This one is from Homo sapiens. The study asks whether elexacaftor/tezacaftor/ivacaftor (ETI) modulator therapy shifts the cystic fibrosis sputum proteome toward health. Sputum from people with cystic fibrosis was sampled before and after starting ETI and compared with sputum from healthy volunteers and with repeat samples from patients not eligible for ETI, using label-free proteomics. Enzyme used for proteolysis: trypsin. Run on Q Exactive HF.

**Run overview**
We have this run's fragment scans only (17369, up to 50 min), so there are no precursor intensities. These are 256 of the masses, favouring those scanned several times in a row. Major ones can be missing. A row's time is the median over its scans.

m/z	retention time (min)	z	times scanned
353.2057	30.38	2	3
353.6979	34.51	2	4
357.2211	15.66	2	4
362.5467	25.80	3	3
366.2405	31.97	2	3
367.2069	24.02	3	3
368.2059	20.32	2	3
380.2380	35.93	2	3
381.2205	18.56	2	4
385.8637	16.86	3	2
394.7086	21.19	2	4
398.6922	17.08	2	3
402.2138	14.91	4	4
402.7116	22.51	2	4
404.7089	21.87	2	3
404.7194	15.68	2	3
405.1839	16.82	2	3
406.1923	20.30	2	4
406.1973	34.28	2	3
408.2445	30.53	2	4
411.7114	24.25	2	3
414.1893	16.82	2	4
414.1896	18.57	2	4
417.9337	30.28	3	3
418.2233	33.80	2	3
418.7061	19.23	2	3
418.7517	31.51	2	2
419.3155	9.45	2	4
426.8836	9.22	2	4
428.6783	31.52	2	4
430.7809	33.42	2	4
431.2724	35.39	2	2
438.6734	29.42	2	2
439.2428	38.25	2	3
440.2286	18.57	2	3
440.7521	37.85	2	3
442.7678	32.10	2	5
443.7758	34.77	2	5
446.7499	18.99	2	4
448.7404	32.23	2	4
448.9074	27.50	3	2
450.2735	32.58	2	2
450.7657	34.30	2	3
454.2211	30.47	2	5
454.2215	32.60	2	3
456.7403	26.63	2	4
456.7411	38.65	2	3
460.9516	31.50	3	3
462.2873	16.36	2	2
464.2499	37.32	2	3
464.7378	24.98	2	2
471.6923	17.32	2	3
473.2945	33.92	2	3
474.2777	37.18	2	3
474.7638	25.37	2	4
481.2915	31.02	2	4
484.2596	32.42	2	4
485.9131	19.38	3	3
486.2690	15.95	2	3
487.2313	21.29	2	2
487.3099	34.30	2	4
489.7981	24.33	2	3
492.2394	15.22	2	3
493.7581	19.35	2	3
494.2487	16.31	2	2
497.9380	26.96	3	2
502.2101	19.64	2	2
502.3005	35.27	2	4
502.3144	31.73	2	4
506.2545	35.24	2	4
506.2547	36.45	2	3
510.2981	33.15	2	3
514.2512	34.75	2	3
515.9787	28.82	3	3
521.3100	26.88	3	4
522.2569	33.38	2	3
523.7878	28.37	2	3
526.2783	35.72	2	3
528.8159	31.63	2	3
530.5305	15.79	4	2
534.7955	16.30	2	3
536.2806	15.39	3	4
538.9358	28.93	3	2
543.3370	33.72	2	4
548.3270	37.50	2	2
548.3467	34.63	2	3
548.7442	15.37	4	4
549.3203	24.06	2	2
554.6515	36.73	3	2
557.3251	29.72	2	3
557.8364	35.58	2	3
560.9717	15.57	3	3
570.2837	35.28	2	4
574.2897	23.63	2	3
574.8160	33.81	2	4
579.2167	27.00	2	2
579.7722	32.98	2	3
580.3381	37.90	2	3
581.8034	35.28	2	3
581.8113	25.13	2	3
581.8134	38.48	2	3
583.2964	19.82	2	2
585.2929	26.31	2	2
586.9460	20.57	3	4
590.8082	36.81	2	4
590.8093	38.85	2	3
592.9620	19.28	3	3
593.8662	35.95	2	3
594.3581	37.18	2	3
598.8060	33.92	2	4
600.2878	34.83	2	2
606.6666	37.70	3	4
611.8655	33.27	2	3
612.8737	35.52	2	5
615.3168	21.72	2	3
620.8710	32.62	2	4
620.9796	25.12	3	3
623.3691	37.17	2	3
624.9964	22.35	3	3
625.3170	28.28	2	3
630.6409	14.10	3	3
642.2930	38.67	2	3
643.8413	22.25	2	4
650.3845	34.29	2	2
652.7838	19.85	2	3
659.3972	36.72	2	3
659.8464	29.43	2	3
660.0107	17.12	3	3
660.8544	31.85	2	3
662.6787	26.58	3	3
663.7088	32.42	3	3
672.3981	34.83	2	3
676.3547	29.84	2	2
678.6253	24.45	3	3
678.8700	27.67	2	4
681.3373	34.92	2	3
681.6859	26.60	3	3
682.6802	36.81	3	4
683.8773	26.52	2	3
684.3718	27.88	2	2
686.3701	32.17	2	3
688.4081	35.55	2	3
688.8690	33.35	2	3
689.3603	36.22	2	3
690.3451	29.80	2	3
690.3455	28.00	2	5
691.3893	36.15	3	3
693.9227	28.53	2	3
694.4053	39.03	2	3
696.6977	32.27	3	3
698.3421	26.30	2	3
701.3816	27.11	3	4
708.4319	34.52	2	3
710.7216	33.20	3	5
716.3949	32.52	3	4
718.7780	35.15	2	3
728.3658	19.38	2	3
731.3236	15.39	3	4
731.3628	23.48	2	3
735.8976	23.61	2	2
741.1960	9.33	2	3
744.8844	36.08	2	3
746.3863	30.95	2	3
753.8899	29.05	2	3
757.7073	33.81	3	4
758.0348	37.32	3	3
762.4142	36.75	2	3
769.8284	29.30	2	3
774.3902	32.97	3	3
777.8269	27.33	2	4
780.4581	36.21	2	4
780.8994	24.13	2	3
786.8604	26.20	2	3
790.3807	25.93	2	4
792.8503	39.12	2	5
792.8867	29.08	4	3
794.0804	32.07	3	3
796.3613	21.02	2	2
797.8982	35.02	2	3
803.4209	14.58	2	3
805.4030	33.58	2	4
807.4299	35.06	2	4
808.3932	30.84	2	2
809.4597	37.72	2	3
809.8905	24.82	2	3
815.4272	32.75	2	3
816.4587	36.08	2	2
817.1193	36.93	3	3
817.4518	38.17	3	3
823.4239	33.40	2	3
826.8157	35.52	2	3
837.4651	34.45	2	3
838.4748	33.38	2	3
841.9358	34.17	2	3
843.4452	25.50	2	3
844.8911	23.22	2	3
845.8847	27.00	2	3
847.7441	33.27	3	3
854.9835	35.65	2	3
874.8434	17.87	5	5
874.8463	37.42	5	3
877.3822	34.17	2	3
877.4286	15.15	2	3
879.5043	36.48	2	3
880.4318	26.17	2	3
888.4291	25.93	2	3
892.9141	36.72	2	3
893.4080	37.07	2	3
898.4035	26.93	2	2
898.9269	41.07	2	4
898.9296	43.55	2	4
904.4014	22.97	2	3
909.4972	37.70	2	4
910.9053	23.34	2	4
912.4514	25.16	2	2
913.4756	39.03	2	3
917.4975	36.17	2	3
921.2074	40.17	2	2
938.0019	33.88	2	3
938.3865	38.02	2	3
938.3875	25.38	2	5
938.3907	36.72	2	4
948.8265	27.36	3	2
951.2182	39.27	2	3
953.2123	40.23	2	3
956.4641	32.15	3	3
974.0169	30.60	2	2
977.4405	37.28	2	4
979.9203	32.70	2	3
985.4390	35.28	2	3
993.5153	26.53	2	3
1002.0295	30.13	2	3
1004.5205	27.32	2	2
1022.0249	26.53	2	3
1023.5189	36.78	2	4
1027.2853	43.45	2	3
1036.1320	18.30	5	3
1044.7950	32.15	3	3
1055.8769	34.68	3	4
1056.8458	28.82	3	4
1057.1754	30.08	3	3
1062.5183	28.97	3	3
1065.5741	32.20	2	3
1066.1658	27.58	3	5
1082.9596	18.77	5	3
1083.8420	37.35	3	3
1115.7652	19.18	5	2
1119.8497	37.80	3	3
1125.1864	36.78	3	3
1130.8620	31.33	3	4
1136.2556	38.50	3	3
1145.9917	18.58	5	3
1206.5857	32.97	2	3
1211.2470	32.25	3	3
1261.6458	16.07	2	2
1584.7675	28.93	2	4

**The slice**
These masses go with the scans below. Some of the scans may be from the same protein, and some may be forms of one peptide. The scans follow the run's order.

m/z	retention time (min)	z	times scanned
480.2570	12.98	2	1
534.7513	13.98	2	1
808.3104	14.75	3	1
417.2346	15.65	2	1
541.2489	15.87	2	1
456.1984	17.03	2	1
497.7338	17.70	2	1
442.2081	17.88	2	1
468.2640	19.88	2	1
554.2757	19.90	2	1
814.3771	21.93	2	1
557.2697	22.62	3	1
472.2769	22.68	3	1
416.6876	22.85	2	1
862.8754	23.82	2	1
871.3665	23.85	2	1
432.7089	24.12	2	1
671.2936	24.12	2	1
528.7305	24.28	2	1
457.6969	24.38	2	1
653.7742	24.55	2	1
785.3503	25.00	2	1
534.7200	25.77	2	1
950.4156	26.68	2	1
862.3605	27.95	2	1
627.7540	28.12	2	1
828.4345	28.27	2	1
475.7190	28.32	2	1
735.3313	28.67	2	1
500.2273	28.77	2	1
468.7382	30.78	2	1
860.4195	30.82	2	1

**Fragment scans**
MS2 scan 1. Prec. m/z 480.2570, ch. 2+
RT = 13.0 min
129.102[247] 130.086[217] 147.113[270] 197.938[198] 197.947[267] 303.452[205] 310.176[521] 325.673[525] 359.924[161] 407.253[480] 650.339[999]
Leading candidate: RLHQDYK
P(correct): 95%
Source protein: Mucin-5B (MUC5B, Q9HC84)
Ion assignments:
129.102[247][y1-H2O] 130.086[217][y1-NH3] 147.113[270][y1] 197.938[198][none] 197.947[267][none] 303.452[205][none] 310.176[521][y2] 325.673[525][b5²⁺] 359.924[161][none] 407.253[480][b3] 650.339[999][b5]

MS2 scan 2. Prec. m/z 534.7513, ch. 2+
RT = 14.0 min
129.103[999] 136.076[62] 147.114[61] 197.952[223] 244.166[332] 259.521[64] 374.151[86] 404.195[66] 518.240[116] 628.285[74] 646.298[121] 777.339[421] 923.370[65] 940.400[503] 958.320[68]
Leading candidate: KYMQNC(cam)PK
P(correct): 99%
Source protein: Mucin-5B (MUC5B, Q9HC84)
Ion assignments:
129.103[999][y1-H2O] 136.076[62][imm Y] 147.114[61][y1] 197.952[223][none] 244.166[332][y2] 259.521[64][none] 374.151[86][internal MQN] 404.195[66][y3] 518.240[116][y4] 628.285[74][none] 646.298[121][y5] 777.339[421][y6] 923.370[65][y7-NH3] 940.400[503][y7] 958.320[68][none]

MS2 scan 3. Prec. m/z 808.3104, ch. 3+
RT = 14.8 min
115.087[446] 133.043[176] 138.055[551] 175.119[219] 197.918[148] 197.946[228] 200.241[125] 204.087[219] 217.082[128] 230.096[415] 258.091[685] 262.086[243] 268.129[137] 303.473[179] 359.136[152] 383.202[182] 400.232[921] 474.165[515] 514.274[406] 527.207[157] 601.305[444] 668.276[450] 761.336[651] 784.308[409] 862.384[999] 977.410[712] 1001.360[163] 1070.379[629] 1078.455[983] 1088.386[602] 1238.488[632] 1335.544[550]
Leading candidate: NM(ox)QHQEC(cam)GSPC(cam)TDTC(cam)SNPQR
P(correct): 99%
Source protein: Mucin-5B (MUC5B, Q9HC84)
Ion assignments:
115.087[446][none] 133.043[176][imm C(cam)] 138.055[551][none] 175.119[219][y1] 197.918[148][none] 197.946[228][none] 200.241[125][none] 204.087[219][none] 217.082[128][internal TD] 230.096[415][internal PC(cam)-CO] 258.091[685][internal PC(cam)] 262.086[243][b2] 268.129[137][none] 303.473[179][none] 359.136[152][internal PC(cam)T] 383.202[182][y3-NH3] 400.232[921][y3] 474.165[515][internal PC(cam)TD] 514.274[406][y4] 527.207[157][b4] 601.305[444][y5] 668.276[450][y11²⁺] 761.336[651][y6] 784.308[409][b6] 862.384[999][y7] 977.410[712][y8] 1001.360[163][b8] 1070.379[629][b9-H2O] 1078.455[983][y9] 1088.386[602][b9] 1238.488[632][y10] 1335.544[550][y11]

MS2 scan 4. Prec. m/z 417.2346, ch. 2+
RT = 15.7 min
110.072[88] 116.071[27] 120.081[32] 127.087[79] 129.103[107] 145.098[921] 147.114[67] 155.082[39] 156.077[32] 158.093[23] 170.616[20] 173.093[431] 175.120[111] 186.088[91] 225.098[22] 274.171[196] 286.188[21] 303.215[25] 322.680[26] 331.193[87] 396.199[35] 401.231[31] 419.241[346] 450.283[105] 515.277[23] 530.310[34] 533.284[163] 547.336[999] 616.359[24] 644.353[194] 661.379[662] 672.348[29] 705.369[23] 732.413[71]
Leading candidate: TANPFRK
P(correct): 99%
Source protein: Mucin-5B (MUC5B, Q9HC84) (or a close relative)
Ion assignments:
110.072[88][none] 116.071[27][none] 120.081[32][imm F] 127.087[79][none] 129.103[107][y1-H2O] 145.098[921][a2] 147.114[67][y1] 155.082[39][b2-H2O] 156.077[32][none] 158.093[23][internal AN-CO] 170.616[20][none] 173.093[431][b2] 175.120[111][none] 186.088[91][internal AN] 225.098[22][none] 274.171[196][y4²⁺] 286.188[21][y2-NH3] 303.215[25][y2] 322.680[26][y5-NH3²⁺] 331.193[87][y5²⁺] 396.199[35][none] 401.231[31][internal PFR] 419.241[346][none] 450.283[105][y3] 515.277[23][internal NPFR] 530.310[34][y4-NH3] 533.284[163][none] 547.336[999][y4] 616.359[24][none] 644.353[194][y5-NH3] 661.379[662][y5] 672.348[29][none] 705.369[23][none] 732.413[71][y6]

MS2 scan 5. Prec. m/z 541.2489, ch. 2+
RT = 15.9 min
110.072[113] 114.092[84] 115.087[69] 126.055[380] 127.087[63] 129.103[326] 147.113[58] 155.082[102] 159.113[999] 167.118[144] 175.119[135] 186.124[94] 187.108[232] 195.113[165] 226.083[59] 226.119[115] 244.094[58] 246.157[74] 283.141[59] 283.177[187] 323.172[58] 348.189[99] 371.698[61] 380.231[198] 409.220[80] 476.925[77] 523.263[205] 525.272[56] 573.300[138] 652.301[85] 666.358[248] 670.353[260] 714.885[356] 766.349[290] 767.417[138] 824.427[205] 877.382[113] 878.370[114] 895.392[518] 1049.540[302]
Leading candidate: SVENENYAR
P(correct): 99%
Source protein: Mucin-5B (MUC5B, Q9HC84)
Ion assignments:
110.072[113][none] 114.092[84][none] 115.087[69][none] 126.055[380][none] 127.087[63][none] 129.103[326][none] 147.113[58][none] 155.082[102][none] 159.113[999][a2] 167.118[144][none] 175.119[135][y1] 186.124[94][none] 187.108[232][b2] 195.113[165][none] 226.083[59][none] 226.119[115][none] 244.094[58][none] 246.157[74][y2] 283.141[59][none] 283.177[187][none] 323.172[58][none] 348.189[99][none] 371.698[61][none] 380.231[198][none] 409.220[80][y3] 476.925[77][none] 523.263[205][y4] 525.272[56][none] 573.300[138][none] 652.301[85][y5] 666.358[248][none] 670.353[260][none] 714.885[356][none] 766.349[290][y6] 767.417[138][none] 824.427[205][none] 877.382[113][y7-H2O] 878.370[114][y7-NH3] 895.392[518][y7] 1049.540[302][none]

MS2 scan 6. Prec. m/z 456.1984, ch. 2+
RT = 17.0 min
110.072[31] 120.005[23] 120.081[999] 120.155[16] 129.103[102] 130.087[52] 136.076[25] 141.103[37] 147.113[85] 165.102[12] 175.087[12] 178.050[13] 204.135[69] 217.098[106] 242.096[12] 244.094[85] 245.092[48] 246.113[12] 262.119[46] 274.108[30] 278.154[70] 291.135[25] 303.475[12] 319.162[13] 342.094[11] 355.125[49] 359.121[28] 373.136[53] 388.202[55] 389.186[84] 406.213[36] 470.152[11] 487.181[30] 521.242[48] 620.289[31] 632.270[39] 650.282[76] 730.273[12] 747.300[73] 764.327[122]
Leading candidate: FNEDQMK
P(correct): 99%
Source protein: Mucin-5B (MUC5B, Q9HC84)
Ion assignments:
110.072[31][none] 120.005[23][none] 120.081[999][imm F] 120.155[16][none] 129.103[102][y1-H2O] 130.087[52][y1-NH3] 136.076[25][none] 141.103[37][none] 147.113[85][y1] 165.102[12][none] 175.087[12][none] 178.050[13][none] 204.135[69][none] 217.098[106][none] 242.096[12][none] 244.094[85][internal NE] 245.092[48][b2-NH3] 246.113[12][none] 262.119[46][b2] 274.108[30][none] 278.154[70][y2] 291.135[25][none] 303.475[12][none] 319.162[13][none] 342.094[11][none] 355.125[49][internal EDQ-H2O] 359.121[28][internal NED] 373.136[53][internal EDQ] 388.202[55][y3-H2O] 389.186[84][y3-NH3] 406.213[36][y3] 470.152[11][none] 487.181[30][internal NEDQ] 521.242[48][y4] 620.289[31][none] 632.270[39][y5-H2O] 650.282[76][y5] 730.273[12][none] 747.300[73][y6-NH3] 764.327[122][y6]

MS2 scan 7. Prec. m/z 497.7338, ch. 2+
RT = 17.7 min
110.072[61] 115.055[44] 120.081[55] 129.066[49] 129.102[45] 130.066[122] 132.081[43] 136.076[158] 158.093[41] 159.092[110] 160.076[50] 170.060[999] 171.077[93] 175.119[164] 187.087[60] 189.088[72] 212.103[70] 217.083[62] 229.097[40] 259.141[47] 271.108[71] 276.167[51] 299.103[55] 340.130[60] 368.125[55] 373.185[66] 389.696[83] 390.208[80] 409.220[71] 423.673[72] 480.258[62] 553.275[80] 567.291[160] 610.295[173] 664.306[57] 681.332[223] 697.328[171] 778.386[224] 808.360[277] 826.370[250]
Leading candidate: TDPNSAFSR
P(correct): 99%
Source protein: Mucin-5B (MUC5B, Q9HC84)
Ion assignments:
110.072[61][none] 115.055[44][none] 120.081[55][imm F] 129.066[49][none] 129.102[45][none] 130.066[122][none] 132.081[43][none] 136.076[158][none] 158.093[41][y1-NH3] 159.092[110][none] 160.076[50][none] 170.060[999][none] 171.077[93][none] 175.119[164][y1] 187.087[60][none] 189.088[72][a2] 212.103[70][none] 217.083[62][b2] 229.097[40][none] 259.141[47][none] 271.108[71][none] 276.167[51][none] 299.103[55][none] 340.130[60][none] 368.125[55][none] 373.185[66][none] 389.696[83][y7²⁺] 390.208[80][none] 409.220[71][y3] 423.673[72][none] 480.258[62][y4] 553.275[80][none] 567.291[160][y5] 610.295[173][none] 664.306[57][y6-NH3] 681.332[223][y6] 697.328[171][none] 778.386[224][y7] 808.360[277][none] 826.370[250][none]

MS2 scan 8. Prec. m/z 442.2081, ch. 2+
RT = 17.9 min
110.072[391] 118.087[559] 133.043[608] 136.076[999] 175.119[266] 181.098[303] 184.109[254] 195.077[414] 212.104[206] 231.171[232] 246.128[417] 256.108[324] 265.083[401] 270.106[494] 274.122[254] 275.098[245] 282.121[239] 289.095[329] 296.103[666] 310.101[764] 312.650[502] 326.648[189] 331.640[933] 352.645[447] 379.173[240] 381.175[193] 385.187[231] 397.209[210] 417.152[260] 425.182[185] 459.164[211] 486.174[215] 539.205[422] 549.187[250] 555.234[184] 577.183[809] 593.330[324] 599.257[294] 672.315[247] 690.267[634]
Leading candidate: NPSGHC(cam)LV
P(correct): 98%
Source protein: Mucin-5B (MUC5B, Q9HC84)
Ion assignments:
110.072[391][imm H] 118.087[559][y1] 133.043[608][imm C(cam)] 136.076[999][none] 175.119[266][none] 181.098[303][none] 184.109[254][a2] 195.077[414][b2-NH3] 212.104[206][b2] 231.171[232][y2] 246.128[417][none] 256.108[324][none] 265.083[401][none] 270.106[494][none] 274.122[254][none] 275.098[245][none] 282.121[239][none] 289.095[329][none] 296.103[666][none] 310.101[764][none] 312.650[502][none] 326.648[189][none] 331.640[933][none] 352.645[447][none] 379.173[240][none] 381.175[193][none] 385.187[231][y7²⁺] 397.209[210][none] 417.152[260][none] 425.182[185][none] 459.164[211][none] 486.174[215][none] 539.205[422][none] 549.187[250][none] 555.234[184][none] 577.183[809][none] 593.330[324][none] 599.257[294][none] 672.315[247][y6] 690.267[634][none]

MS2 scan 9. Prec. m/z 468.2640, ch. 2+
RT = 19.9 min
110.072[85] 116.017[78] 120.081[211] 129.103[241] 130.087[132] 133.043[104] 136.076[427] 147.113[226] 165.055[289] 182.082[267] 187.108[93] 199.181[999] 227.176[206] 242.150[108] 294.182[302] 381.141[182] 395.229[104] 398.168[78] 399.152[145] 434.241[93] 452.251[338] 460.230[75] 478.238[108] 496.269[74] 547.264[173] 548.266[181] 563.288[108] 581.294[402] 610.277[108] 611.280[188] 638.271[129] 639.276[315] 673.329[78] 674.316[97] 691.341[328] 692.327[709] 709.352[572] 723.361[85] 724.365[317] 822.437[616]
Leading candidate: ILQEGTFK
P(correct): 99%
Source protein: Mucin-5B (MUC5B, Q9HC84)
Ion assignments:
110.072[85][none] 116.017[78][none] 120.081[211][imm F] 129.103[241][y1-H2O] 130.087[132][y1-NH3] 133.043[104][none] 136.076[427][none] 147.113[226][y1] 165.055[289][none] 182.082[267][none] 187.108[93][none] 199.181[999][a2] 227.176[206][b2] 242.150[108][internal LQ] 294.182[302][y2] 381.141[182][none] 395.229[104][y3] 398.168[78][none] 399.152[145][none] 434.241[93][y4-H2O] 452.251[338][y4] 460.230[75][none] 478.238[108][none] 496.269[74][none] 547.264[173][none] 548.266[181][none] 563.288[108][y5-H2O] 581.294[402][y5] 610.277[108][none] 611.280[188][none] 638.271[129][none] 639.276[315][none] 673.329[78][none] 674.316[97][none] 691.341[328][y6-H2O] 692.327[709][y6-NH3] 709.352[572][y6] 723.361[85][none] 724.365[317][none] 822.437[616][y7]

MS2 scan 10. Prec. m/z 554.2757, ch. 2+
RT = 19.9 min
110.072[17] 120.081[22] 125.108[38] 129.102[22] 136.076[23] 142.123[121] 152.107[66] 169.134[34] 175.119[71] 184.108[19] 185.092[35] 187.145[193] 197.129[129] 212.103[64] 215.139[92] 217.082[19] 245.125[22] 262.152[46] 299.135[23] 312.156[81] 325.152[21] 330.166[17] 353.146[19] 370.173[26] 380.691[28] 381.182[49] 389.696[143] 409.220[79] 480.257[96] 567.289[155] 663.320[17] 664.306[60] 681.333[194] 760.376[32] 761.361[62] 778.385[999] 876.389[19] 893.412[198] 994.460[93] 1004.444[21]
Against scan 7, the neutral mass is about 113.08 Da heavier. Recurring here: that scan's y1, y3, y4, y5, y6, y7 and y7²⁺. Moved by the same mass: scan 7's b2 to 330.166 (b3 here).
Leading candidate: LTDPNSAFSR
P(correct): 99%
Source protein: Mucin-5B (MUC5B, Q9HC84)
Ion assignments:
110.072[17][none] 120.081[22][imm F] 125.108[38][none] 129.102[22][none] 136.076[23][none] 142.123[121][none] 152.107[66][none] 169.134[34][none] 175.119[71][y1] 184.108[19][internal PN-CO] 185.092[35][none] 187.145[193][a2] 197.129[129][b2-H2O] 212.103[64][internal PN] 215.139[92][b2] 217.082[19][internal TD] 245.125[22][y2-NH3] 262.152[46][y2] 299.135[23][internal PNS] 312.156[81][b3-H2O] 325.152[21][none] 330.166[17][b3] 353.146[19][none] 370.173[26][internal PNSA] 380.691[28][y7-H2O²⁺] 381.182[49][y7-NH3²⁺] 389.696[143][y7²⁺] 409.220[79][y3] 480.257[96][y4] 567.289[155][y5] 663.320[17][y6-H2O] 664.306[60][y6-NH3] 681.333[194][y6] 760.376[32][y7-H2O] 761.361[62][y7-NH3] 778.385[999][y7] 876.389[19][y8-NH3] 893.412[198][y8] 994.460[93][y9] 1004.444[21][none]

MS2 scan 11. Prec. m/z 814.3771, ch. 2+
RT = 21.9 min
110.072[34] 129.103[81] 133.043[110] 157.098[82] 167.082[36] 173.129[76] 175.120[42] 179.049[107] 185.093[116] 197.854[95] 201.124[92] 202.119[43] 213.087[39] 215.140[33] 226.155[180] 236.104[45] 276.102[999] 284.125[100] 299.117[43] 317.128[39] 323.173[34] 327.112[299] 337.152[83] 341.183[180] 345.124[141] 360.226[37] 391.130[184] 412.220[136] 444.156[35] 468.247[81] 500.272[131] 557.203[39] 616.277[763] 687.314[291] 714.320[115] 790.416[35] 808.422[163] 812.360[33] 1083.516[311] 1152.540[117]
Leading candidate: LSPSC(cam)PDALAPKDPC(cam)
P(correct): 99%
Source protein: Mucin-5B (MUC5B, Q9HC84) (or a close relative)
Ion assignments:
110.072[34][none] 129.103[81][none] 133.043[110][imm C(cam)] 157.098[82][internal SP-CO] 167.082[36][internal SP-H2O] 173.129[76][a2] 175.120[42][none] 179.049[107][y1] 185.093[116][internal SP] 197.854[95][none] 201.124[92][b2] 202.119[43][none] 213.087[39][internal PD] 215.140[33][none] 226.155[180][internal PK] 236.104[45][none] 276.102[999][y2] 284.125[100][internal PDA] 299.117[43][none] 317.128[39][none] 323.173[34][none] 327.112[299][internal PSC(cam)-H2O] 337.152[83][none] 341.183[180][internal PKD] 345.124[141][internal PSC(cam)] 360.226[37][none] 391.130[184][y3] 412.220[136][internal APKD] 444.156[35][internal C(cam)PDA] 468.247[81][internal PDALA] 500.272[131][none] 557.203[39][internal PSC(cam)PD] 616.277[763][y5] 687.314[291][y6] 714.320[115][y13²⁺] 790.416[35][none] 808.422[163][none] 812.360[33][none] 1083.516[311][y10] 1152.540[117][none]

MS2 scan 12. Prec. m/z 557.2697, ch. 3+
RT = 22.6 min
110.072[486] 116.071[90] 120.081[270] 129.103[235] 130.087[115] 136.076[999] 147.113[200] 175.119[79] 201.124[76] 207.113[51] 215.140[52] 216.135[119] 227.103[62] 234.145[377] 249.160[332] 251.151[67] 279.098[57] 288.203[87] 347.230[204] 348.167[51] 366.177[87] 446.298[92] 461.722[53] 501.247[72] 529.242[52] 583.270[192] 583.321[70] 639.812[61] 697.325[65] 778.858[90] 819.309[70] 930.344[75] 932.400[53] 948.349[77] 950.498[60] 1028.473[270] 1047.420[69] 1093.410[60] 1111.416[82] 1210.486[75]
Leading candidate: LYDLHGDC(cam)SYVLSK
P(correct): 99%
Source protein: Mucin-5B (MUC5B, Q9HC84)
Ion assignments:
110.072[486][imm H] 116.071[90][none] 120.081[270][none] 129.103[235][y1-H2O] 130.087[115][y1-NH3] 136.076[999][imm Y] 147.113[200][y1] 175.119[79][none] 201.124[76][internal LS] 207.113[51][none] 215.140[52][y4-NH3²⁺] 216.135[119][y2-H2O] 227.103[62][none] 234.145[377][y2] 249.160[332][a2] 251.151[67][internal LH] 279.098[57][internal YD] 288.203[87][none] 347.230[204][y3] 348.167[51][none] 366.177[87][internal DLH] 446.298[92][y4] 461.722[53][none] 501.247[72][none] 529.242[52][internal YDLH] 583.270[192][y10²⁺] 583.321[70][none] 639.812[61][y11²⁺] 697.325[65][y12²⁺] 778.858[90][y13²⁺] 819.309[70][none] 930.344[75][none] 932.400[53][none] 948.349[77][none] 950.498[60][none] 1028.473[270][y9] 1047.420[69][none] 1093.410[60][none] 1111.416[82][none] 1210.486[75][none]

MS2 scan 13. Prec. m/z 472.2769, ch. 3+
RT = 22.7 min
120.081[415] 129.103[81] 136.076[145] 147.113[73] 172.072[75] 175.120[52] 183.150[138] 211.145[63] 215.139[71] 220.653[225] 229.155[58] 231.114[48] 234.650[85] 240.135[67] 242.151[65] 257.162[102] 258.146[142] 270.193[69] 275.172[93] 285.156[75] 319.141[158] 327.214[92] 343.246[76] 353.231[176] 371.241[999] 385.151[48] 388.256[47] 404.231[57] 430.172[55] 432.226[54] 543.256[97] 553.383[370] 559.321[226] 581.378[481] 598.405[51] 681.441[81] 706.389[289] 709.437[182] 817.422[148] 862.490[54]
Leading candidate: RLTPLQFGNLQK
P(correct): 99%
Source protein: Mucin-5B (MUC5B, Q9HC84)
Ion assignments:
120.081[415][imm F] 129.103[81][y1-H2O] 136.076[145][none] 147.113[73][y1] 172.072[75][internal GN] 175.120[52][none] 183.150[138][internal PL-CO] 211.145[63][internal PL] 215.139[71][internal LT] 220.653[225][none] 229.155[58][none] 231.114[48][none] 234.650[85][b4²⁺] 240.135[67][none] 242.151[65][internal LQ] 257.162[102][y2-H2O] 258.146[142][y2-NH3] 270.193[69][b2] 275.172[93][y2] 285.156[75][internal GNL] 319.141[158][internal FGN] 327.214[92][none] 343.246[76][a3] 353.231[176][b3-H2O] 371.241[999][b3] 385.151[48][none] 388.256[47][y3] 404.231[57][none] 430.172[55][none] 432.226[54][internal FGNL] 543.256[97][none] 553.383[370][a5] 559.321[226][y5] 581.378[481][b5] 598.405[51][none] 681.441[81][a6] 706.389[289][y6] 709.437[182][b6] 817.422[148][y7-NH3] 862.490[54][none]

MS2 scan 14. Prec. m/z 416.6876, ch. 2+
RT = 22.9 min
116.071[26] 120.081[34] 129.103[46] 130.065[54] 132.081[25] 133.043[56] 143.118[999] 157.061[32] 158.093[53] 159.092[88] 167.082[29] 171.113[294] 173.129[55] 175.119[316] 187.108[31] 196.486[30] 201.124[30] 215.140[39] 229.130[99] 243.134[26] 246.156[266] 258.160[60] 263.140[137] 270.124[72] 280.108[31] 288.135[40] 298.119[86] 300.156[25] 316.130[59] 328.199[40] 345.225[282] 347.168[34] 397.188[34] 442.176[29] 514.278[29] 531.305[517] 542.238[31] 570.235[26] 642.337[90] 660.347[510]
Leading candidate: C(cam)PPSQPF
P(correct): 25%
Source protein: Mucin-5B (MUC5B, Q9HC84), if the peptide is right
Ion assignments:
116.071[26][none] 120.081[34][imm F] 129.103[46][none] 130.065[54][none] 132.081[25][none] 133.043[56][a1] 143.118[999][none] 157.061[32][none] 158.093[53][none] 159.092[88][none] 167.082[29][none] 171.113[294][none] 173.129[55][none] 175.119[316][none] 187.108[31][none] 196.486[30][none] 201.124[30][none] 215.140[39][none] 229.130[99][none] 243.134[26][none] 246.156[266][none] 258.160[60][none] 263.140[137][y2] 270.124[72][none] 280.108[31][none] 288.135[40][none] 298.119[86][none] 300.156[25][none] 316.130[59][none] 328.199[40][none] 345.225[282][none] 347.168[34][none] 397.188[34][none] 442.176[29][b4] 514.278[29][none] 531.305[517][none] 542.238[31][a5] 570.235[26][b5] 642.337[90][none] 660.347[510][none]

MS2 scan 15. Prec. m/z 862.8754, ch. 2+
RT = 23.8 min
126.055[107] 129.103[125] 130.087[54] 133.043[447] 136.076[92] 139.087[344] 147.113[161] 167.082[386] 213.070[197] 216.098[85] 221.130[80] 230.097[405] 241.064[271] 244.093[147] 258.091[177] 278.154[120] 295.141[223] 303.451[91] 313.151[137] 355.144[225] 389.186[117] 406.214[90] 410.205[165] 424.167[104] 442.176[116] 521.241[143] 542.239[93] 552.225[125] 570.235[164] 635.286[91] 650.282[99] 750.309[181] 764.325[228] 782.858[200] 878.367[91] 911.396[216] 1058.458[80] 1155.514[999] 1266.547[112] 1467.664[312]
Relative to scan 6, the neutral mass is about 813.35 Da heavier. Recurring here: scan 6's y1, y2, y3, y4, y5 and y6.
Leading candidate: C(cam)PPSQPFFNEDQMK
P(correct): 99%
Source protein: Mucin-5B (MUC5B, Q9HC84)
Ion assignments:
126.055[107][none] 129.103[125][y1-H2O] 130.087[54][y1-NH3] 133.043[447][a1] 136.076[92][none] 139.087[344][none] 147.113[161][y1] 167.082[386][none] 213.070[197][none] 216.098[85][internal SQ] 221.130[80][none] 230.097[405][a2] 241.064[271][none] 244.093[147][internal NE] 258.091[177][b2] 278.154[120][y2] 295.141[223][internal PSQ-H2O] 303.451[91][none] 313.151[137][internal PSQ] 355.144[225][b3] 389.186[117][y3-NH3] 406.214[90][y3] 410.205[165][internal PPSQ] 424.167[104][b4-H2O] 442.176[116][b4] 521.241[143][y4] 542.239[93][a5] 552.225[125][b5-H2O] 570.235[164][b5] 635.286[91][internal PFFNE] 650.282[99][y5] 750.309[181][internal PFFNED] 764.325[228][y6] 782.858[200][y13²⁺] 878.367[91][none] 911.396[216][y7] 1058.458[80][y8] 1155.514[999][y9] 1266.547[112][y10-NH3] 1467.664[312][y12]

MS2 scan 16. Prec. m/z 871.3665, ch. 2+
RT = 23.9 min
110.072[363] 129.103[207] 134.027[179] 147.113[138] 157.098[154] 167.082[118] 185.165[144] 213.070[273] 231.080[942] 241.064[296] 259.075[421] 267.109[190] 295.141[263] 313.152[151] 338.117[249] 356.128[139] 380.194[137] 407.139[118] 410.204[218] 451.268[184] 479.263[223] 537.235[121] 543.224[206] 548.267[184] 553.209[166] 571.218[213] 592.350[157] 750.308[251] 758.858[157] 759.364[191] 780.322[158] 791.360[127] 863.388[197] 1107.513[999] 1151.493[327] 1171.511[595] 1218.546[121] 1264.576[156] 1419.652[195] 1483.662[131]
Leading candidate: unknown

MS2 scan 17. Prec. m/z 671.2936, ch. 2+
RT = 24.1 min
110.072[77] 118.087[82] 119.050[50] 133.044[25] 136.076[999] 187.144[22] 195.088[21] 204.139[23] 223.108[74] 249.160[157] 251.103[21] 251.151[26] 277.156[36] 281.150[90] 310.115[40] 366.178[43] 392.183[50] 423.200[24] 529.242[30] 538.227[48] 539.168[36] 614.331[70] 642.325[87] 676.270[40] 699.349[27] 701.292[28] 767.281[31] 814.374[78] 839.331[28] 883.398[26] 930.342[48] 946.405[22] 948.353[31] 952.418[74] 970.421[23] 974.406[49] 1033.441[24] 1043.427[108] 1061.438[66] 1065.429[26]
Leading candidate: LYDLHGDC(cam)SYV
P(correct): 98%
Source protein: Mucin-5B (MUC5B, Q9HC84)
Ion assignments:
110.072[77][imm H] 118.087[82][y1] 119.050[50][none] 133.044[25][imm C(cam)] 136.076[999][imm Y] 187.144[22][none] 195.088[21][internal HG] 204.139[23][none] 223.108[74][internal SY-CO] 249.160[157][a2] 251.103[21][internal SY] 251.151[26][internal LH] 277.156[36][b2] 281.150[90][y2] 310.115[40][internal HGD] 366.178[43][internal DLH] 392.183[50][b3] 423.200[24][internal DLHG] 529.242[30][internal YDLH] 538.227[48][none] 539.168[36][none] 614.331[70][a5] 642.325[87][b5] 676.270[40][none] 699.349[27][b6] 701.292[28][none] 767.281[31][none] 814.374[78][b7] 839.331[28][none] 883.398[26][none] 930.342[48][none] 946.405[22][a8] 948.353[31][none] 952.418[74][none] 970.421[23][none] 974.406[49][b8] 1033.441[24][a9] 1043.427[108][b9-H2O] 1061.438[66][b9] 1065.429[26][y9]

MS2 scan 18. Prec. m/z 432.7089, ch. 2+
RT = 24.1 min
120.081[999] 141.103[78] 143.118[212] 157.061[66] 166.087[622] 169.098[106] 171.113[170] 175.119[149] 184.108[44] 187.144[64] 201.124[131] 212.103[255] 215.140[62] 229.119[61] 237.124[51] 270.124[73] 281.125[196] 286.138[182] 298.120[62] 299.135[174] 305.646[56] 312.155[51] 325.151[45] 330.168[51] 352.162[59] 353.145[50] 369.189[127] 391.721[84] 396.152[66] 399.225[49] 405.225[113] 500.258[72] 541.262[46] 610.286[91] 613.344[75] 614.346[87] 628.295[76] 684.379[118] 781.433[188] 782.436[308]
Relative to scan 10, the neutral mass is about 243.13 Da lighter. Recurring here: scan 10's b2 and b3. Moved by the same mass: scan 10's y3 to 166.087 (y1 here), y4 to 237.124 (y2 here).
Leading candidate: LTDPNSAF
P(correct): 98%
Source protein: Mucin-5B (MUC5B, Q9HC84)
Ion assignments:
120.081[999][imm F] 141.103[78][none] 143.118[212][none] 157.061[66][none] 166.087[622][y1] 169.098[106][none] 171.113[170][none] 175.119[149][none] 184.108[44][none] 187.144[64][a2] 201.124[131][none] 212.103[255][none] 215.140[62][b2] 229.119[61][none] 237.124[51][y2] 270.124[73][none] 281.125[196][internal PNS-H2O] 286.138[182][none] 298.120[62][none] 299.135[174][internal PNS] 305.646[56][none] 312.155[51][b3-H2O] 325.151[45][none] 330.168[51][b3] 352.162[59][none] 353.145[50][none] 369.189[127][none] 391.721[84][none] 396.152[66][none] 399.225[49][none] 405.225[113][none] 500.258[72][none] 541.262[46][b5] 610.286[91][b6-H2O] 613.344[75][none] 614.346[87][none] 628.295[76][b6] 684.379[118][none] 781.433[188][none] 782.436[308][none]

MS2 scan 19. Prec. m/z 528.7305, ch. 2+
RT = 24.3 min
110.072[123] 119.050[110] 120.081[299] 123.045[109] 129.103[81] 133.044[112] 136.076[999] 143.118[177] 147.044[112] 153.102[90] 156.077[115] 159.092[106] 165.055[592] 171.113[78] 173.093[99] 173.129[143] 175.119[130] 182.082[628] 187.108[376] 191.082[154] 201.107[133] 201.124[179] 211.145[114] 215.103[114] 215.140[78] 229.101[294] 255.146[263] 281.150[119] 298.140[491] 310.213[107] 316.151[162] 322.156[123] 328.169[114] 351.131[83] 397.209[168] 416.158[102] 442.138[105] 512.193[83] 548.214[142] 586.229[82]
Leading candidate: STGC(cam)AAPMVY
P(correct): 65%
Source protein: Mucin-5B (MUC5B, Q9HC84), if the peptide is right
Ion assignments:
110.072[123][none] 119.050[110][none] 120.081[299][none] 123.045[109][none] 129.103[81][none] 133.044[112][imm C(cam)] 136.076[999][imm Y] 143.118[177][none] 147.044[112][none] 153.102[90][none] 156.077[115][none] 159.092[106][none] 165.055[592][none] 171.113[78][none] 173.093[99][none] 173.129[143][none] 175.119[130][none] 182.082[628][y1] 187.108[376][none] 191.082[154][none] 201.107[133][none] 201.124[179][none] 211.145[114][none] 215.103[114][none] 215.140[78][none] 229.101[294][none] 255.146[263][none] 281.150[119][y2] 298.140[491][none] 310.213[107][none] 316.151[162][none] 322.156[123][none] 328.169[114][internal PMV] 351.131[83][none] 397.209[168][none] 416.158[102][none] 442.138[105][none] 512.193[83][none] 548.214[142][b6] 586.229[82][none]

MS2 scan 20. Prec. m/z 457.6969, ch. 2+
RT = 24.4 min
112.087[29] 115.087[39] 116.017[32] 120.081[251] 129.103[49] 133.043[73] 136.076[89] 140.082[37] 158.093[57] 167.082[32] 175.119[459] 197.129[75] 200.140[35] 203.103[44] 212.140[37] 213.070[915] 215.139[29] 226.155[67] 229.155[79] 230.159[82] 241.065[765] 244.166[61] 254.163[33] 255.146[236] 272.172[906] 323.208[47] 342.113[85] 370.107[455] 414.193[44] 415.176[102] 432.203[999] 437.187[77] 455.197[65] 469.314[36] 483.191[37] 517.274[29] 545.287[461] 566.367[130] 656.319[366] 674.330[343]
Leading candidate: C(pyrocam)PELC(cam)PR
P(correct): 75%
Source protein: Mucin-5B (MUC5B, Q9HC84), if the peptide is right
Ion assignments:
112.087[29][imm R-NH3] 115.087[39][none] 116.017[32][a1] 120.081[251][none] 129.103[49][none] 133.043[73][imm C(cam)] 136.076[89][none] 140.082[37][none] 158.093[57][y1-NH3] 167.082[32][none] 175.119[459][y1] 197.129[75][none] 200.140[35][none] 203.103[44][none] 212.140[37][none] 213.070[915][a2] 215.139[29][none] 226.155[67][none] 229.155[79][none] 230.159[82][none] 241.065[765][b2] 244.166[61][none] 254.163[33][y2-H2O] 255.146[236][y2-NH3] 272.172[906][y2] 323.208[47][none] 342.113[85][a3] 370.107[455][b3] 414.193[44][y3-H2O] 415.176[102][y3-NH3] 432.203[999][y3] 437.187[77][none] 455.197[65][a4] 469.314[36][none] 483.191[37][b4] 517.274[29][none] 545.287[461][y4] 566.367[130][none] 656.319[366][y5-H2O] 674.330[343][y5]

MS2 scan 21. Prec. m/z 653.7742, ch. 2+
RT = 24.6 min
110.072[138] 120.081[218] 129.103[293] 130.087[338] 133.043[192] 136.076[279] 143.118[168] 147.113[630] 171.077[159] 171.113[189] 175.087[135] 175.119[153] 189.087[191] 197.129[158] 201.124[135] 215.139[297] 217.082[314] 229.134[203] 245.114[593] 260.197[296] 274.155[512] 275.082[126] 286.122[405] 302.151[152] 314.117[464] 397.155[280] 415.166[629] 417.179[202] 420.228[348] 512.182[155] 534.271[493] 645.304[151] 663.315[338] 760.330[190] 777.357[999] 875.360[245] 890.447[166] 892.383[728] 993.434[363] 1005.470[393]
Leading candidate: C(pyrocam)GLTDNENC(cam)LK
P(correct): 70%
Source protein: Mucin-5B (MUC5B, Q9HC84), if the peptide is right
Ion assignments:
110.072[138][none] 120.081[218][none] 129.103[293][y1-H2O] 130.087[338][y1-NH3] 133.043[192][imm C(cam)] 136.076[279][none] 143.118[168][internal GL-CO] 147.113[630][y1] 171.077[159][none] 171.113[189][internal GL] 175.087[135][none] 175.119[153][none] 189.087[191][internal TD-CO] 197.129[158][internal LT-H2O] 201.124[135][none] 215.139[297][internal LT] 217.082[314][internal TD] 229.134[203][none] 245.114[593][none] 260.197[296][y2] 274.155[512][none] 275.082[126][internal NC(cam)] 286.122[405][a3] 302.151[152][none] 314.117[464][b3] 397.155[280][b4-H2O] 415.166[629][b4] 417.179[202][none] 420.228[348][y3] 512.182[155][b5-H2O] 534.271[493][y4] 645.304[151][y5-H2O] 663.315[338][y5] 760.330[190][y6-NH3] 777.357[999][y6] 875.360[245][y7-NH3] 890.447[166][none] 892.383[728][y7] 993.434[363][y8] 1005.470[393][none]

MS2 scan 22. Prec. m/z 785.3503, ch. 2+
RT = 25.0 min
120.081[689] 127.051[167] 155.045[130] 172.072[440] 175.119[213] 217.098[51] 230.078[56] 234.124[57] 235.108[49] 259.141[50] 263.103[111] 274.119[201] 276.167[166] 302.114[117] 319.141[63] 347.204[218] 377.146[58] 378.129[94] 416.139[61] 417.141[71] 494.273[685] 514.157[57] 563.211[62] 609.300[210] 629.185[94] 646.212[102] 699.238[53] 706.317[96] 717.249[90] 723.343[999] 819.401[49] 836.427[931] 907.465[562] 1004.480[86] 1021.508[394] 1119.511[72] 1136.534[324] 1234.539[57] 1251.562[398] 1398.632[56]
Leading candidate: GNFDDNAINDFATR
P(correct): 99%
Source protein: Mucin-5B (MUC5B, Q9HC84)
Ion assignments:
120.081[689][imm F] 127.051[167][none] 155.045[130][b2-NH3] 172.072[440][b2] 175.119[213][y1] 217.098[51][none] 230.078[56][internal DN] 234.124[57][none] 235.108[49][internal FD-CO] 259.141[50][y2-NH3] 263.103[111][internal FD] 274.119[201][none] 276.167[166][y2] 302.114[117][b3-NH3] 319.141[63][b3] 347.204[218][y3] 377.146[58][internal NFD] 378.129[94][internal FDD] 416.139[61][internal DDNA] 417.141[71][b4-NH3] 494.273[685][y4] 514.157[57][none] 563.211[62][none] 609.300[210][y5] 629.185[94][none] 646.212[102][b6-NH3] 699.238[53][none] 706.317[96][y6-NH3] 717.249[90][b7-NH3] 723.343[999][y6] 819.401[49][y7-NH3] 836.427[931][y7] 907.465[562][y8] 1004.480[86][y9-NH3] 1021.508[394][y9] 1119.511[72][y10-NH3] 1136.534[324][y10] 1234.539[57][y11-NH3] 1251.562[398][y11] 1398.632[56][y12]

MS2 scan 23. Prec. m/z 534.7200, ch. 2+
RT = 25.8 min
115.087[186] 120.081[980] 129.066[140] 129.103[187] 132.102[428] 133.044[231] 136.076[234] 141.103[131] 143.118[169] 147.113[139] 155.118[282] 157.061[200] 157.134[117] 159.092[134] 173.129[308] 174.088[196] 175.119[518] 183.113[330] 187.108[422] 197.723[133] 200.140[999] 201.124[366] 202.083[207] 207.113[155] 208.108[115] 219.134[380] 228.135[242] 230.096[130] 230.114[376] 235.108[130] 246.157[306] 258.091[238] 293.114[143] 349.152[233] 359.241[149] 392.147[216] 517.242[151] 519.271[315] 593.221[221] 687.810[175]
Leading candidate: NSFEDPC(cam)SL
P(correct): 99%
Source protein: Mucin-5B (MUC5B, Q9HC84) (or a close relative)
Ion assignments:
115.087[186][none] 120.081[980][imm F] 129.066[140][none] 129.103[187][none] 132.102[428][y1] 133.044[231][imm C(cam)] 136.076[234][none] 141.103[131][none] 143.118[169][none] 147.113[139][none] 155.118[282][none] 157.061[200][none] 157.134[117][none] 159.092[134][none] 173.129[308][none] 174.088[196][a2] 175.119[518][none] 183.113[330][none] 187.108[422][none] 197.723[133][none] 200.140[999][none] 201.124[366][y2-H2O] 202.083[207][b2] 207.113[155][none] 208.108[115][none] 219.134[380][y2] 228.135[242][none] 230.096[130][none] 230.114[376][none] 235.108[130][none] 246.157[306][none] 258.091[238][none] 293.114[143][none] 349.152[233][b3] 359.241[149][none] 392.147[216][internal FED] 517.242[151][none] 519.271[315][none] 593.221[221][b5] 687.810[175][none]

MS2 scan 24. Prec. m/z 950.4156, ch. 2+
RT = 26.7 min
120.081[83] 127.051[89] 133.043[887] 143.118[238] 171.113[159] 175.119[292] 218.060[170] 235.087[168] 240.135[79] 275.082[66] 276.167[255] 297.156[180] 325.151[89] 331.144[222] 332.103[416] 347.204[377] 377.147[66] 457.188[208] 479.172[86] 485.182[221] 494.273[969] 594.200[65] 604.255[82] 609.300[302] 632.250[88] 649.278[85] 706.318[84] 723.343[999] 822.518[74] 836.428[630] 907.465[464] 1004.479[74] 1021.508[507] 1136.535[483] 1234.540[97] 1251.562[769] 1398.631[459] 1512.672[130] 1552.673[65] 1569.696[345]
Against scan 22, the neutral mass is about 330.13 Da heavier. The peaks in common include that scan's y5, y6, y7, y8, y9, y10, y11 and y12. Shifted by that mass: scan 22's b3 to 649.278 (b6 here).
Leading candidate: GLC(cam)GNFDDNAINDFATR
P(correct): 99%
Source protein: Mucin-5B (MUC5B, Q9HC84)
Ion assignments:
120.081[83][imm F] 127.051[89][none] 133.043[887][imm C(cam)] 143.118[238][a2] 171.113[159][b2] 175.119[292][y1] 218.060[170][internal C(cam)G] 235.087[168][none] 240.135[79][none] 275.082[66][none] 276.167[255][y2] 297.156[180][none] 325.151[89][none] 331.144[222][b3] 332.103[416][internal C(cam)GN] 347.204[377][y3] 377.147[66][internal NFD] 457.188[208][none] 479.172[86][internal C(cam)GNF] 485.182[221][b5-NH3] 494.273[969][y4] 594.200[65][none] 604.255[82][none] 609.300[302][y5] 632.250[88][b6-NH3] 649.278[85][b6] 706.318[84][y6-NH3] 723.343[999][y6] 822.518[74][none] 836.428[630][y7] 907.465[464][y8] 1004.479[74][y9-NH3] 1021.508[507][y9] 1136.535[483][y10] 1234.540[97][y11-NH3] 1251.562[769][y11] 1398.631[459][y12] 1512.672[130][y13] 1552.673[65][y14-NH3] 1569.696[345][y14]

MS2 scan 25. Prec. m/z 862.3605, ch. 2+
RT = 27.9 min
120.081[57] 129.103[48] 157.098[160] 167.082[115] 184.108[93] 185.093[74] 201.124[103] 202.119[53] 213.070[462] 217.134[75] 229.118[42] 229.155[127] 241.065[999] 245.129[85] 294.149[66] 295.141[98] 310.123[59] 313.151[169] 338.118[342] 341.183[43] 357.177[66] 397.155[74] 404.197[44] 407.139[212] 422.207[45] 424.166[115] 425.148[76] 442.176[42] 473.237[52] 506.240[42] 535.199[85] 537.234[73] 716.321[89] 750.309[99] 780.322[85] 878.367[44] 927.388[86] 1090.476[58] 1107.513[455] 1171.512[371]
Leading candidate: C(pyrocam)PPSQPFFNEDQM(ox)K
P(correct): 75%
Source protein: Mucin-5B (MUC5B, Q9HC84), if the peptide is right
Ion assignments:
120.081[57][imm F] 129.103[48][y1-H2O] 157.098[160][internal PS-CO] 167.082[115][internal PS-H2O] 184.108[93][none] 185.093[74][internal PS] 201.124[103][none] 202.119[53][none] 213.070[462][a2] 217.134[75][internal PF-CO] 229.118[42][none] 229.155[127][none] 241.065[999][b2] 245.129[85][internal PF] 294.149[66][y2] 295.141[98][internal PSQ-H2O] 310.123[59][a3] 313.151[169][internal PSQ] 338.118[342][b3] 341.183[43][none] 357.177[66][none] 397.155[74][a4] 404.197[44][y3-H2O] 407.139[212][b4-H2O] 422.207[45][y3] 424.166[115][none] 425.148[76][b4] 442.176[42][none] 473.237[52][y4-CH4SO] 506.240[42][internal PFFN] 535.199[85][b5-H2O] 537.234[73][y4] 716.321[89][y6-CH4SO] 750.309[99][internal PFFNED] 780.322[85][y6] 878.367[44][none] 927.388[86][y7] 1090.476[58][none] 1107.513[455][y9-CH4SO] 1171.512[371][y9]

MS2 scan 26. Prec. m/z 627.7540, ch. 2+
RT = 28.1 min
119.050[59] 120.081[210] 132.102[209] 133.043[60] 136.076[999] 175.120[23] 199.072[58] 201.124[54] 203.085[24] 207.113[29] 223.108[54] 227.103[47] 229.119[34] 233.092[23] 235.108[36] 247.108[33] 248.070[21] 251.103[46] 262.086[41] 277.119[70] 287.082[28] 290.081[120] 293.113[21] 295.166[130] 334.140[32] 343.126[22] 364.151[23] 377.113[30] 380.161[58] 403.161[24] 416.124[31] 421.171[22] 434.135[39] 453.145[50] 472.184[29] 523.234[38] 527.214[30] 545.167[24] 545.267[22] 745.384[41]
Leading candidate: YSFEGSC(cam)EYI
P(correct): 70%
Source protein: Mucin-5B (MUC5B, Q9HC84), if the peptide is right
Ion assignments:
119.050[59][none] 120.081[210][imm F] 132.102[209][y1] 133.043[60][imm C(cam)] 136.076[999][imm Y] 175.120[23][none] 199.072[58][none] 201.124[54][none] 203.085[24][none] 207.113[29][internal SF-CO] 223.108[54][a2] 227.103[47][none] 229.119[34][none] 233.092[23][b2-H2O] 235.108[36][internal SF] 247.108[33][none] 248.070[21][internal SC(cam)] 251.103[46][b2] 262.086[41][internal C(cam)E-CO] 277.119[70][internal FE] 287.082[28][none] 290.081[120][internal C(cam)E] 293.113[21][internal EY] 295.166[130][y2] 334.140[32][internal FEG] 343.126[22][none] 364.151[23][internal SFE] 377.113[30][internal SC(cam)E] 380.161[58][b3-H2O] 403.161[24][none] 416.124[31][none] 421.171[22][internal SFEG] 434.135[39][internal EGSC(cam)] 453.145[50][internal C(cam)EY] 472.184[29][none] 523.234[38][none] 527.214[30][b4] 545.167[24][none] 545.267[22][none] 745.384[41][none]

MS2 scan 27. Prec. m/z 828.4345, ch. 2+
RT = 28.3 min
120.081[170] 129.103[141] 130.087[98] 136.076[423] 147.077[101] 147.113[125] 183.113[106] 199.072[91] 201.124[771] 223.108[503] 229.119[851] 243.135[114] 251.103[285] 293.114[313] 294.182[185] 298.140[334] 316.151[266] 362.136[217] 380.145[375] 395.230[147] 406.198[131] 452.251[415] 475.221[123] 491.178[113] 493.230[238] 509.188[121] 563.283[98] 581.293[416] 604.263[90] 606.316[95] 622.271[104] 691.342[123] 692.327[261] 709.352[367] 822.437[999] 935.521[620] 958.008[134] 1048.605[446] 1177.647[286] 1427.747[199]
Against scan 9, the neutral mass is about 720.34 Da heavier. The peaks in common include scan 9's y1, y2, y3, y4, y5, y6 and y7.
Leading candidate: VESYELILQEGTFK
P(correct): 99%
Source protein: Mucin-5B (MUC5B, Q9HC84)
Ion assignments:
120.081[170][imm F] 129.103[141][y1-H2O] 130.087[98][y1-NH3] 136.076[423][imm Y] 147.077[101][none] 147.113[125][y1] 183.113[106][none] 199.072[91][none] 201.124[771][a2] 223.108[503][internal SY-CO] 229.119[851][b2] 243.135[114][internal EL] 251.103[285][internal SY] 293.114[313][internal YE] 294.182[185][y2] 298.140[334][b3-H2O] 316.151[266][b3] 362.136[217][internal ESY-H2O] 380.145[375][internal ESY] 395.230[147][y3] 406.198[131][internal YEL] 452.251[415][y4] 475.221[123][none] 491.178[113][none] 493.230[238][internal SYEL] 509.188[121][internal ESYE] 563.283[98][y5-H2O] 581.293[416][y5] 604.263[90][none] 606.316[95][none] 622.271[104][none] 691.342[123][y6-H2O] 692.327[261][y6-NH3] 709.352[367][y6] 822.437[999][y7] 935.521[620][y8] 958.008[134][none] 1048.605[446][y9] 1177.647[286][y10] 1427.747[199][y12]

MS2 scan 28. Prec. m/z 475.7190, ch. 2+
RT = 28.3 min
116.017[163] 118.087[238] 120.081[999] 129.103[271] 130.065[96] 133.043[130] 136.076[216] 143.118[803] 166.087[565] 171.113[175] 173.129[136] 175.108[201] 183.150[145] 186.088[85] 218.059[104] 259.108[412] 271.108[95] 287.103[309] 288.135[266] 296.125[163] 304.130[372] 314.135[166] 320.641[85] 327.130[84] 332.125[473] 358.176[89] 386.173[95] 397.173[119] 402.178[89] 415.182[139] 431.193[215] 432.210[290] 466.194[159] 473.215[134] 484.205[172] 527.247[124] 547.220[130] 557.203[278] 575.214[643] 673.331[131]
Leading candidate: TPDTC(cam)PLF
P(correct): 98%
Source protein: Mucin-5B (MUC5B, Q9HC84)
Ion assignments:
116.017[163][none] 118.087[238][none] 120.081[999][imm F] 129.103[271][none] 130.065[96][none] 133.043[130][imm C(cam)] 136.076[216][none] 143.118[803][none] 166.087[565][y1] 171.113[175][a2] 173.129[136][none] 175.108[201][none] 183.150[145][none] 186.088[85][none] 218.059[104][none] 259.108[412][none] 271.108[95][none] 287.103[309][none] 288.135[266][none] 296.125[163][b3-H2O] 304.130[372][none] 314.135[166][b3] 320.641[85][none] 327.130[84][none] 332.125[473][none] 358.176[89][none] 386.173[95][none] 397.173[119][b4-H2O] 402.178[89][none] 415.182[139][b4] 431.193[215][none] 432.210[290][none] 466.194[159][none] 473.215[134][none] 484.205[172][none] 527.247[124][none] 547.220[130][a5] 557.203[278][b5-H2O] 575.214[643][b5] 673.331[131][none]

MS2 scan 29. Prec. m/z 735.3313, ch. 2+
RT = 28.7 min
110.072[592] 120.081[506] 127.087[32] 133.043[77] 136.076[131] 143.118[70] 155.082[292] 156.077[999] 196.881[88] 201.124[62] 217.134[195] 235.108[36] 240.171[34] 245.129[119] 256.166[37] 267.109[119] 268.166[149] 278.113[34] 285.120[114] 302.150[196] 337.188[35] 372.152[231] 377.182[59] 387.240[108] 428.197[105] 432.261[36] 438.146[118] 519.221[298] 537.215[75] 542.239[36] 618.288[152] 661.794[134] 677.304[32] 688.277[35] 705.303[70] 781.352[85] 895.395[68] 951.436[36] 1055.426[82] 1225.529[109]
Leading candidate: FPGLC(cam)NYVFSEH
P(correct): 99%
Source protein: Mucin-5B (MUC5B, Q9HC84) (or a close relative)
Ion assignments:
110.072[592][imm H] 120.081[506][imm F] 127.087[32][internal PG-CO] 133.043[77][imm C(cam)] 136.076[131][imm Y] 143.118[70][none] 155.082[292][internal PG] 156.077[999][y1] 196.881[88][none] 201.124[62][none] 217.134[195][a2] 235.108[36][internal FS] 240.171[34][none] 245.129[119][b2] 256.166[37][none] 267.109[119][y2-H2O] 268.166[149][internal PGL] 278.113[34][internal NY] 285.120[114][y2] 302.150[196][b3] 337.188[35][none] 372.152[231][y3] 377.182[59][internal NYV] 387.240[108][none] 428.197[105][internal PGLC(cam)] 432.261[36][none] 438.146[118][internal C(cam)NY] 519.221[298][y4] 537.215[75][internal C(cam)NYV] 542.239[36][internal PGLC(cam)N] 618.288[152][y5] 661.794[134][y11²⁺] 677.304[32][none] 688.277[35][none] 705.303[70][internal PGLC(cam)NY] 781.352[85][y6] 895.395[68][y7] 951.436[36][b8] 1055.426[82][y8] 1225.529[109][y10]

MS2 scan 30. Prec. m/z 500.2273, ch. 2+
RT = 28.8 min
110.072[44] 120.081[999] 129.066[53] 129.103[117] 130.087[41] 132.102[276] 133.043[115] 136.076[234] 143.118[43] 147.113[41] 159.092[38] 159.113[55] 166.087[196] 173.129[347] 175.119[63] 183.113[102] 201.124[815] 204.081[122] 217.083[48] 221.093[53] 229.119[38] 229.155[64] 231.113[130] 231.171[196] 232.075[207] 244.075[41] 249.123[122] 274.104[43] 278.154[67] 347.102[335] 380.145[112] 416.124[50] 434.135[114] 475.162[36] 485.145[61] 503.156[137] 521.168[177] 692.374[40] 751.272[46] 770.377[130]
Leading candidate: C(cam)ADSSFTVL
P(correct): 99%
Source protein: Mucin-5B (MUC5B, Q9HC84)
Ion assignments:
110.072[44][none] 120.081[999][imm F] 129.066[53][none] 129.103[117][none] 130.087[41][none] 132.102[276][y1] 133.043[115][a1] 136.076[234][none] 143.118[43][none] 147.113[41][none] 159.092[38][none] 159.113[55][none] 166.087[196][none] 173.129[347][internal TV-CO] 175.119[63][none] 183.113[102][internal TV-H2O] 201.124[815][internal TV] 204.081[122][a2] 217.083[48][none] 221.093[53][none] 229.119[38][none] 229.155[64][none] 231.113[130][internal FT-H2O] 231.171[196][y2] 232.075[207][b2] 244.075[41][none] 249.123[122][internal FT] 274.104[43][internal ADS] 278.154[67][none] 347.102[335][b3] 380.145[112][none] 416.124[50][b4-H2O] 434.135[114][b4] 475.162[36][none] 485.145[61][none] 503.156[137][b5-H2O] 521.168[177][b5] 692.374[40][none] 751.272[46][b7-H2O] 770.377[130][none]

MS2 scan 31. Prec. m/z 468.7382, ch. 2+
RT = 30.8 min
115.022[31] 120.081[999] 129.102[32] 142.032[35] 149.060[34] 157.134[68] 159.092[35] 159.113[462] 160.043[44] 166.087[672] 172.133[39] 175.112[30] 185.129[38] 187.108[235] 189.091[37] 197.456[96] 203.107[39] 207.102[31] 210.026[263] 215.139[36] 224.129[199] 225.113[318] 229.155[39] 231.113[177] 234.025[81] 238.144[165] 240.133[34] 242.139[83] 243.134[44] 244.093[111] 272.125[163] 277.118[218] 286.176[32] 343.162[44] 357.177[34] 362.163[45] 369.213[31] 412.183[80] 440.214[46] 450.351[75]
Leading candidate: not identified

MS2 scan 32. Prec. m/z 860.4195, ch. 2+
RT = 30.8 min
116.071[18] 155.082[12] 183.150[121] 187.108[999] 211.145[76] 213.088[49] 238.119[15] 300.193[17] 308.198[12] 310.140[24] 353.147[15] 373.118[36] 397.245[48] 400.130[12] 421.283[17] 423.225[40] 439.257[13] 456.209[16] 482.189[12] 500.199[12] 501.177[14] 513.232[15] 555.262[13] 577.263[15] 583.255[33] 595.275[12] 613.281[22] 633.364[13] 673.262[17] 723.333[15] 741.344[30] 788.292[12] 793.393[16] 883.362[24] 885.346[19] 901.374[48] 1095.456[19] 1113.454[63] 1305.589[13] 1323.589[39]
Leading candidate: LDGPTEQC(cam)PDPLPLPA
P(correct): 90%
Source protein: Mucin-5B (MUC5B, Q9HC84)
Ion assignments:
116.071[18][none] 155.082[12][internal GP] 183.150[121][internal PL-CO] 187.108[999][y2] 211.145[76][internal PL] 213.088[49][internal PD] 238.119[15][none] 300.193[17][y3] 308.198[12][internal PLP] 310.140[24][internal PDP] 353.147[15][none] 373.118[36][internal C(cam)PD] 397.245[48][y4] 400.130[12][none] 421.283[17][internal PLPL] 423.225[40][internal PDPL] 439.257[13][none] 456.209[16][internal PTEQ] 482.189[12][none] 500.199[12][none] 501.177[14][internal QC(cam)PD] 513.232[15][none] 555.262[13][none] 577.263[15][none] 583.255[33][none] 595.275[12][b6-H2O] 613.281[22][b6] 633.364[13][internal PDPLPL] 673.262[17][none] 723.333[15][b7-H2O] 741.344[30][b7] 788.292[12][none] 793.393[16][none] 883.362[24][b8-H2O] 885.346[19][none] 901.374[48][b8] 1095.456[19][none] 1113.454[63][b10] 1305.589[13][b12-H2O] 1323.589[39][b12]

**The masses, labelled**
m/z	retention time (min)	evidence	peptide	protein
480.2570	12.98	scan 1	RLHQDYK	MUC5B
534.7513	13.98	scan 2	KYMQNC(cam)PK	MUC5B
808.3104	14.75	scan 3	NM(ox)QHQEC(cam)GSPC(cam)TDTC(cam)SNPQR	MUC5B
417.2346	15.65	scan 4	TANPFRK	MUC5B (or a close relative)
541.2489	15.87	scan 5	SVENENYAR	MUC5B
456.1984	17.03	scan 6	FNEDQMK	MUC5B
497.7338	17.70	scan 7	TDPNSAFSR	MUC5B
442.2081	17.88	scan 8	NPSGHC(cam)LV	MUC5B
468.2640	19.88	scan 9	ILQEGTFK	MUC5B
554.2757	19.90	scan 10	LTDPNSAFSR	MUC5B
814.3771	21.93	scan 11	LSPSC(cam)PDALAPKDPC(cam)	MUC5B (or a close relative)
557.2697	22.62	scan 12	LYDLHGDC(cam)SYVLSK	MUC5B
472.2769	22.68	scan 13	RLTPLQFGNLQK	MUC5B
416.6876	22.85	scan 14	C(cam)PPSQPF (only a guess)	MUC5B, if the peptide is right
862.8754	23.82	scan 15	C(cam)PPSQPFFNEDQMK	MUC5B
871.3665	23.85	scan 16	not assigned	-
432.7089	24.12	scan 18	LTDPNSAF	MUC5B
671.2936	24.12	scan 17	LYDLHGDC(cam)SYV	MUC5B
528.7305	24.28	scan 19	STGC(cam)AAPMVY (uncertain)	MUC5B, if the peptide is right
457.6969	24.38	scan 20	C(pyrocam)PELC(cam)PR (uncertain)	MUC5B, if the peptide is right
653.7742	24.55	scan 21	C(pyrocam)GLTDNENC(cam)LK (uncertain)	MUC5B, if the peptide is right
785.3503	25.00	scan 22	GNFDDNAINDFATR	MUC5B
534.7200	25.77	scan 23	NSFEDPC(cam)SL	MUC5B (or a close relative)
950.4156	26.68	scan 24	GLC(cam)GNFDDNAINDFATR	MUC5B
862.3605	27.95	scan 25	C(pyrocam)PPSQPFFNEDQM(ox)K (uncertain)	MUC5B, if the peptide is right
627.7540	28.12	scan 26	YSFEGSC(cam)EYI (uncertain)	MUC5B, if the peptide is right
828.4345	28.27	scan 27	VESYELILQEGTFK	MUC5B
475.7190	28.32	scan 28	TPDTC(cam)PLF	MUC5B
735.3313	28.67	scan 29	FPGLC(cam)NYVFSEH	MUC5B (or a close relative)
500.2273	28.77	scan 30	C(cam)ADSSFTVL	MUC5B
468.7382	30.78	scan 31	not assigned	-
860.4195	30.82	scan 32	LDGPTEQC(cam)PDPLPLPA	MUC5B

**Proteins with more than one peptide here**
- Scans 1, 2, 3, 4, 5, 6, 7, 8, 9, 10, 11, 12, 13, 15, 17, 18, 22, 23, 24, 27, 28, 29, 30 and 32: 24 peptides of Mucin-5B (MUC5B, Q9HC84). These scans cover residues 95-106, 225-252, 332-351, 440-453, 455-463, 602-619, 625-634, 690-697, 959-972, 1013-1019, 1024-1040, 1057-1078, 1147-1154, 1181-1188 and 1200-1213 of its 5762 residues. 4 of the peptides could also come from a close relative. Scans 14, 19, 20, 21, 25 and 26 may belong here too.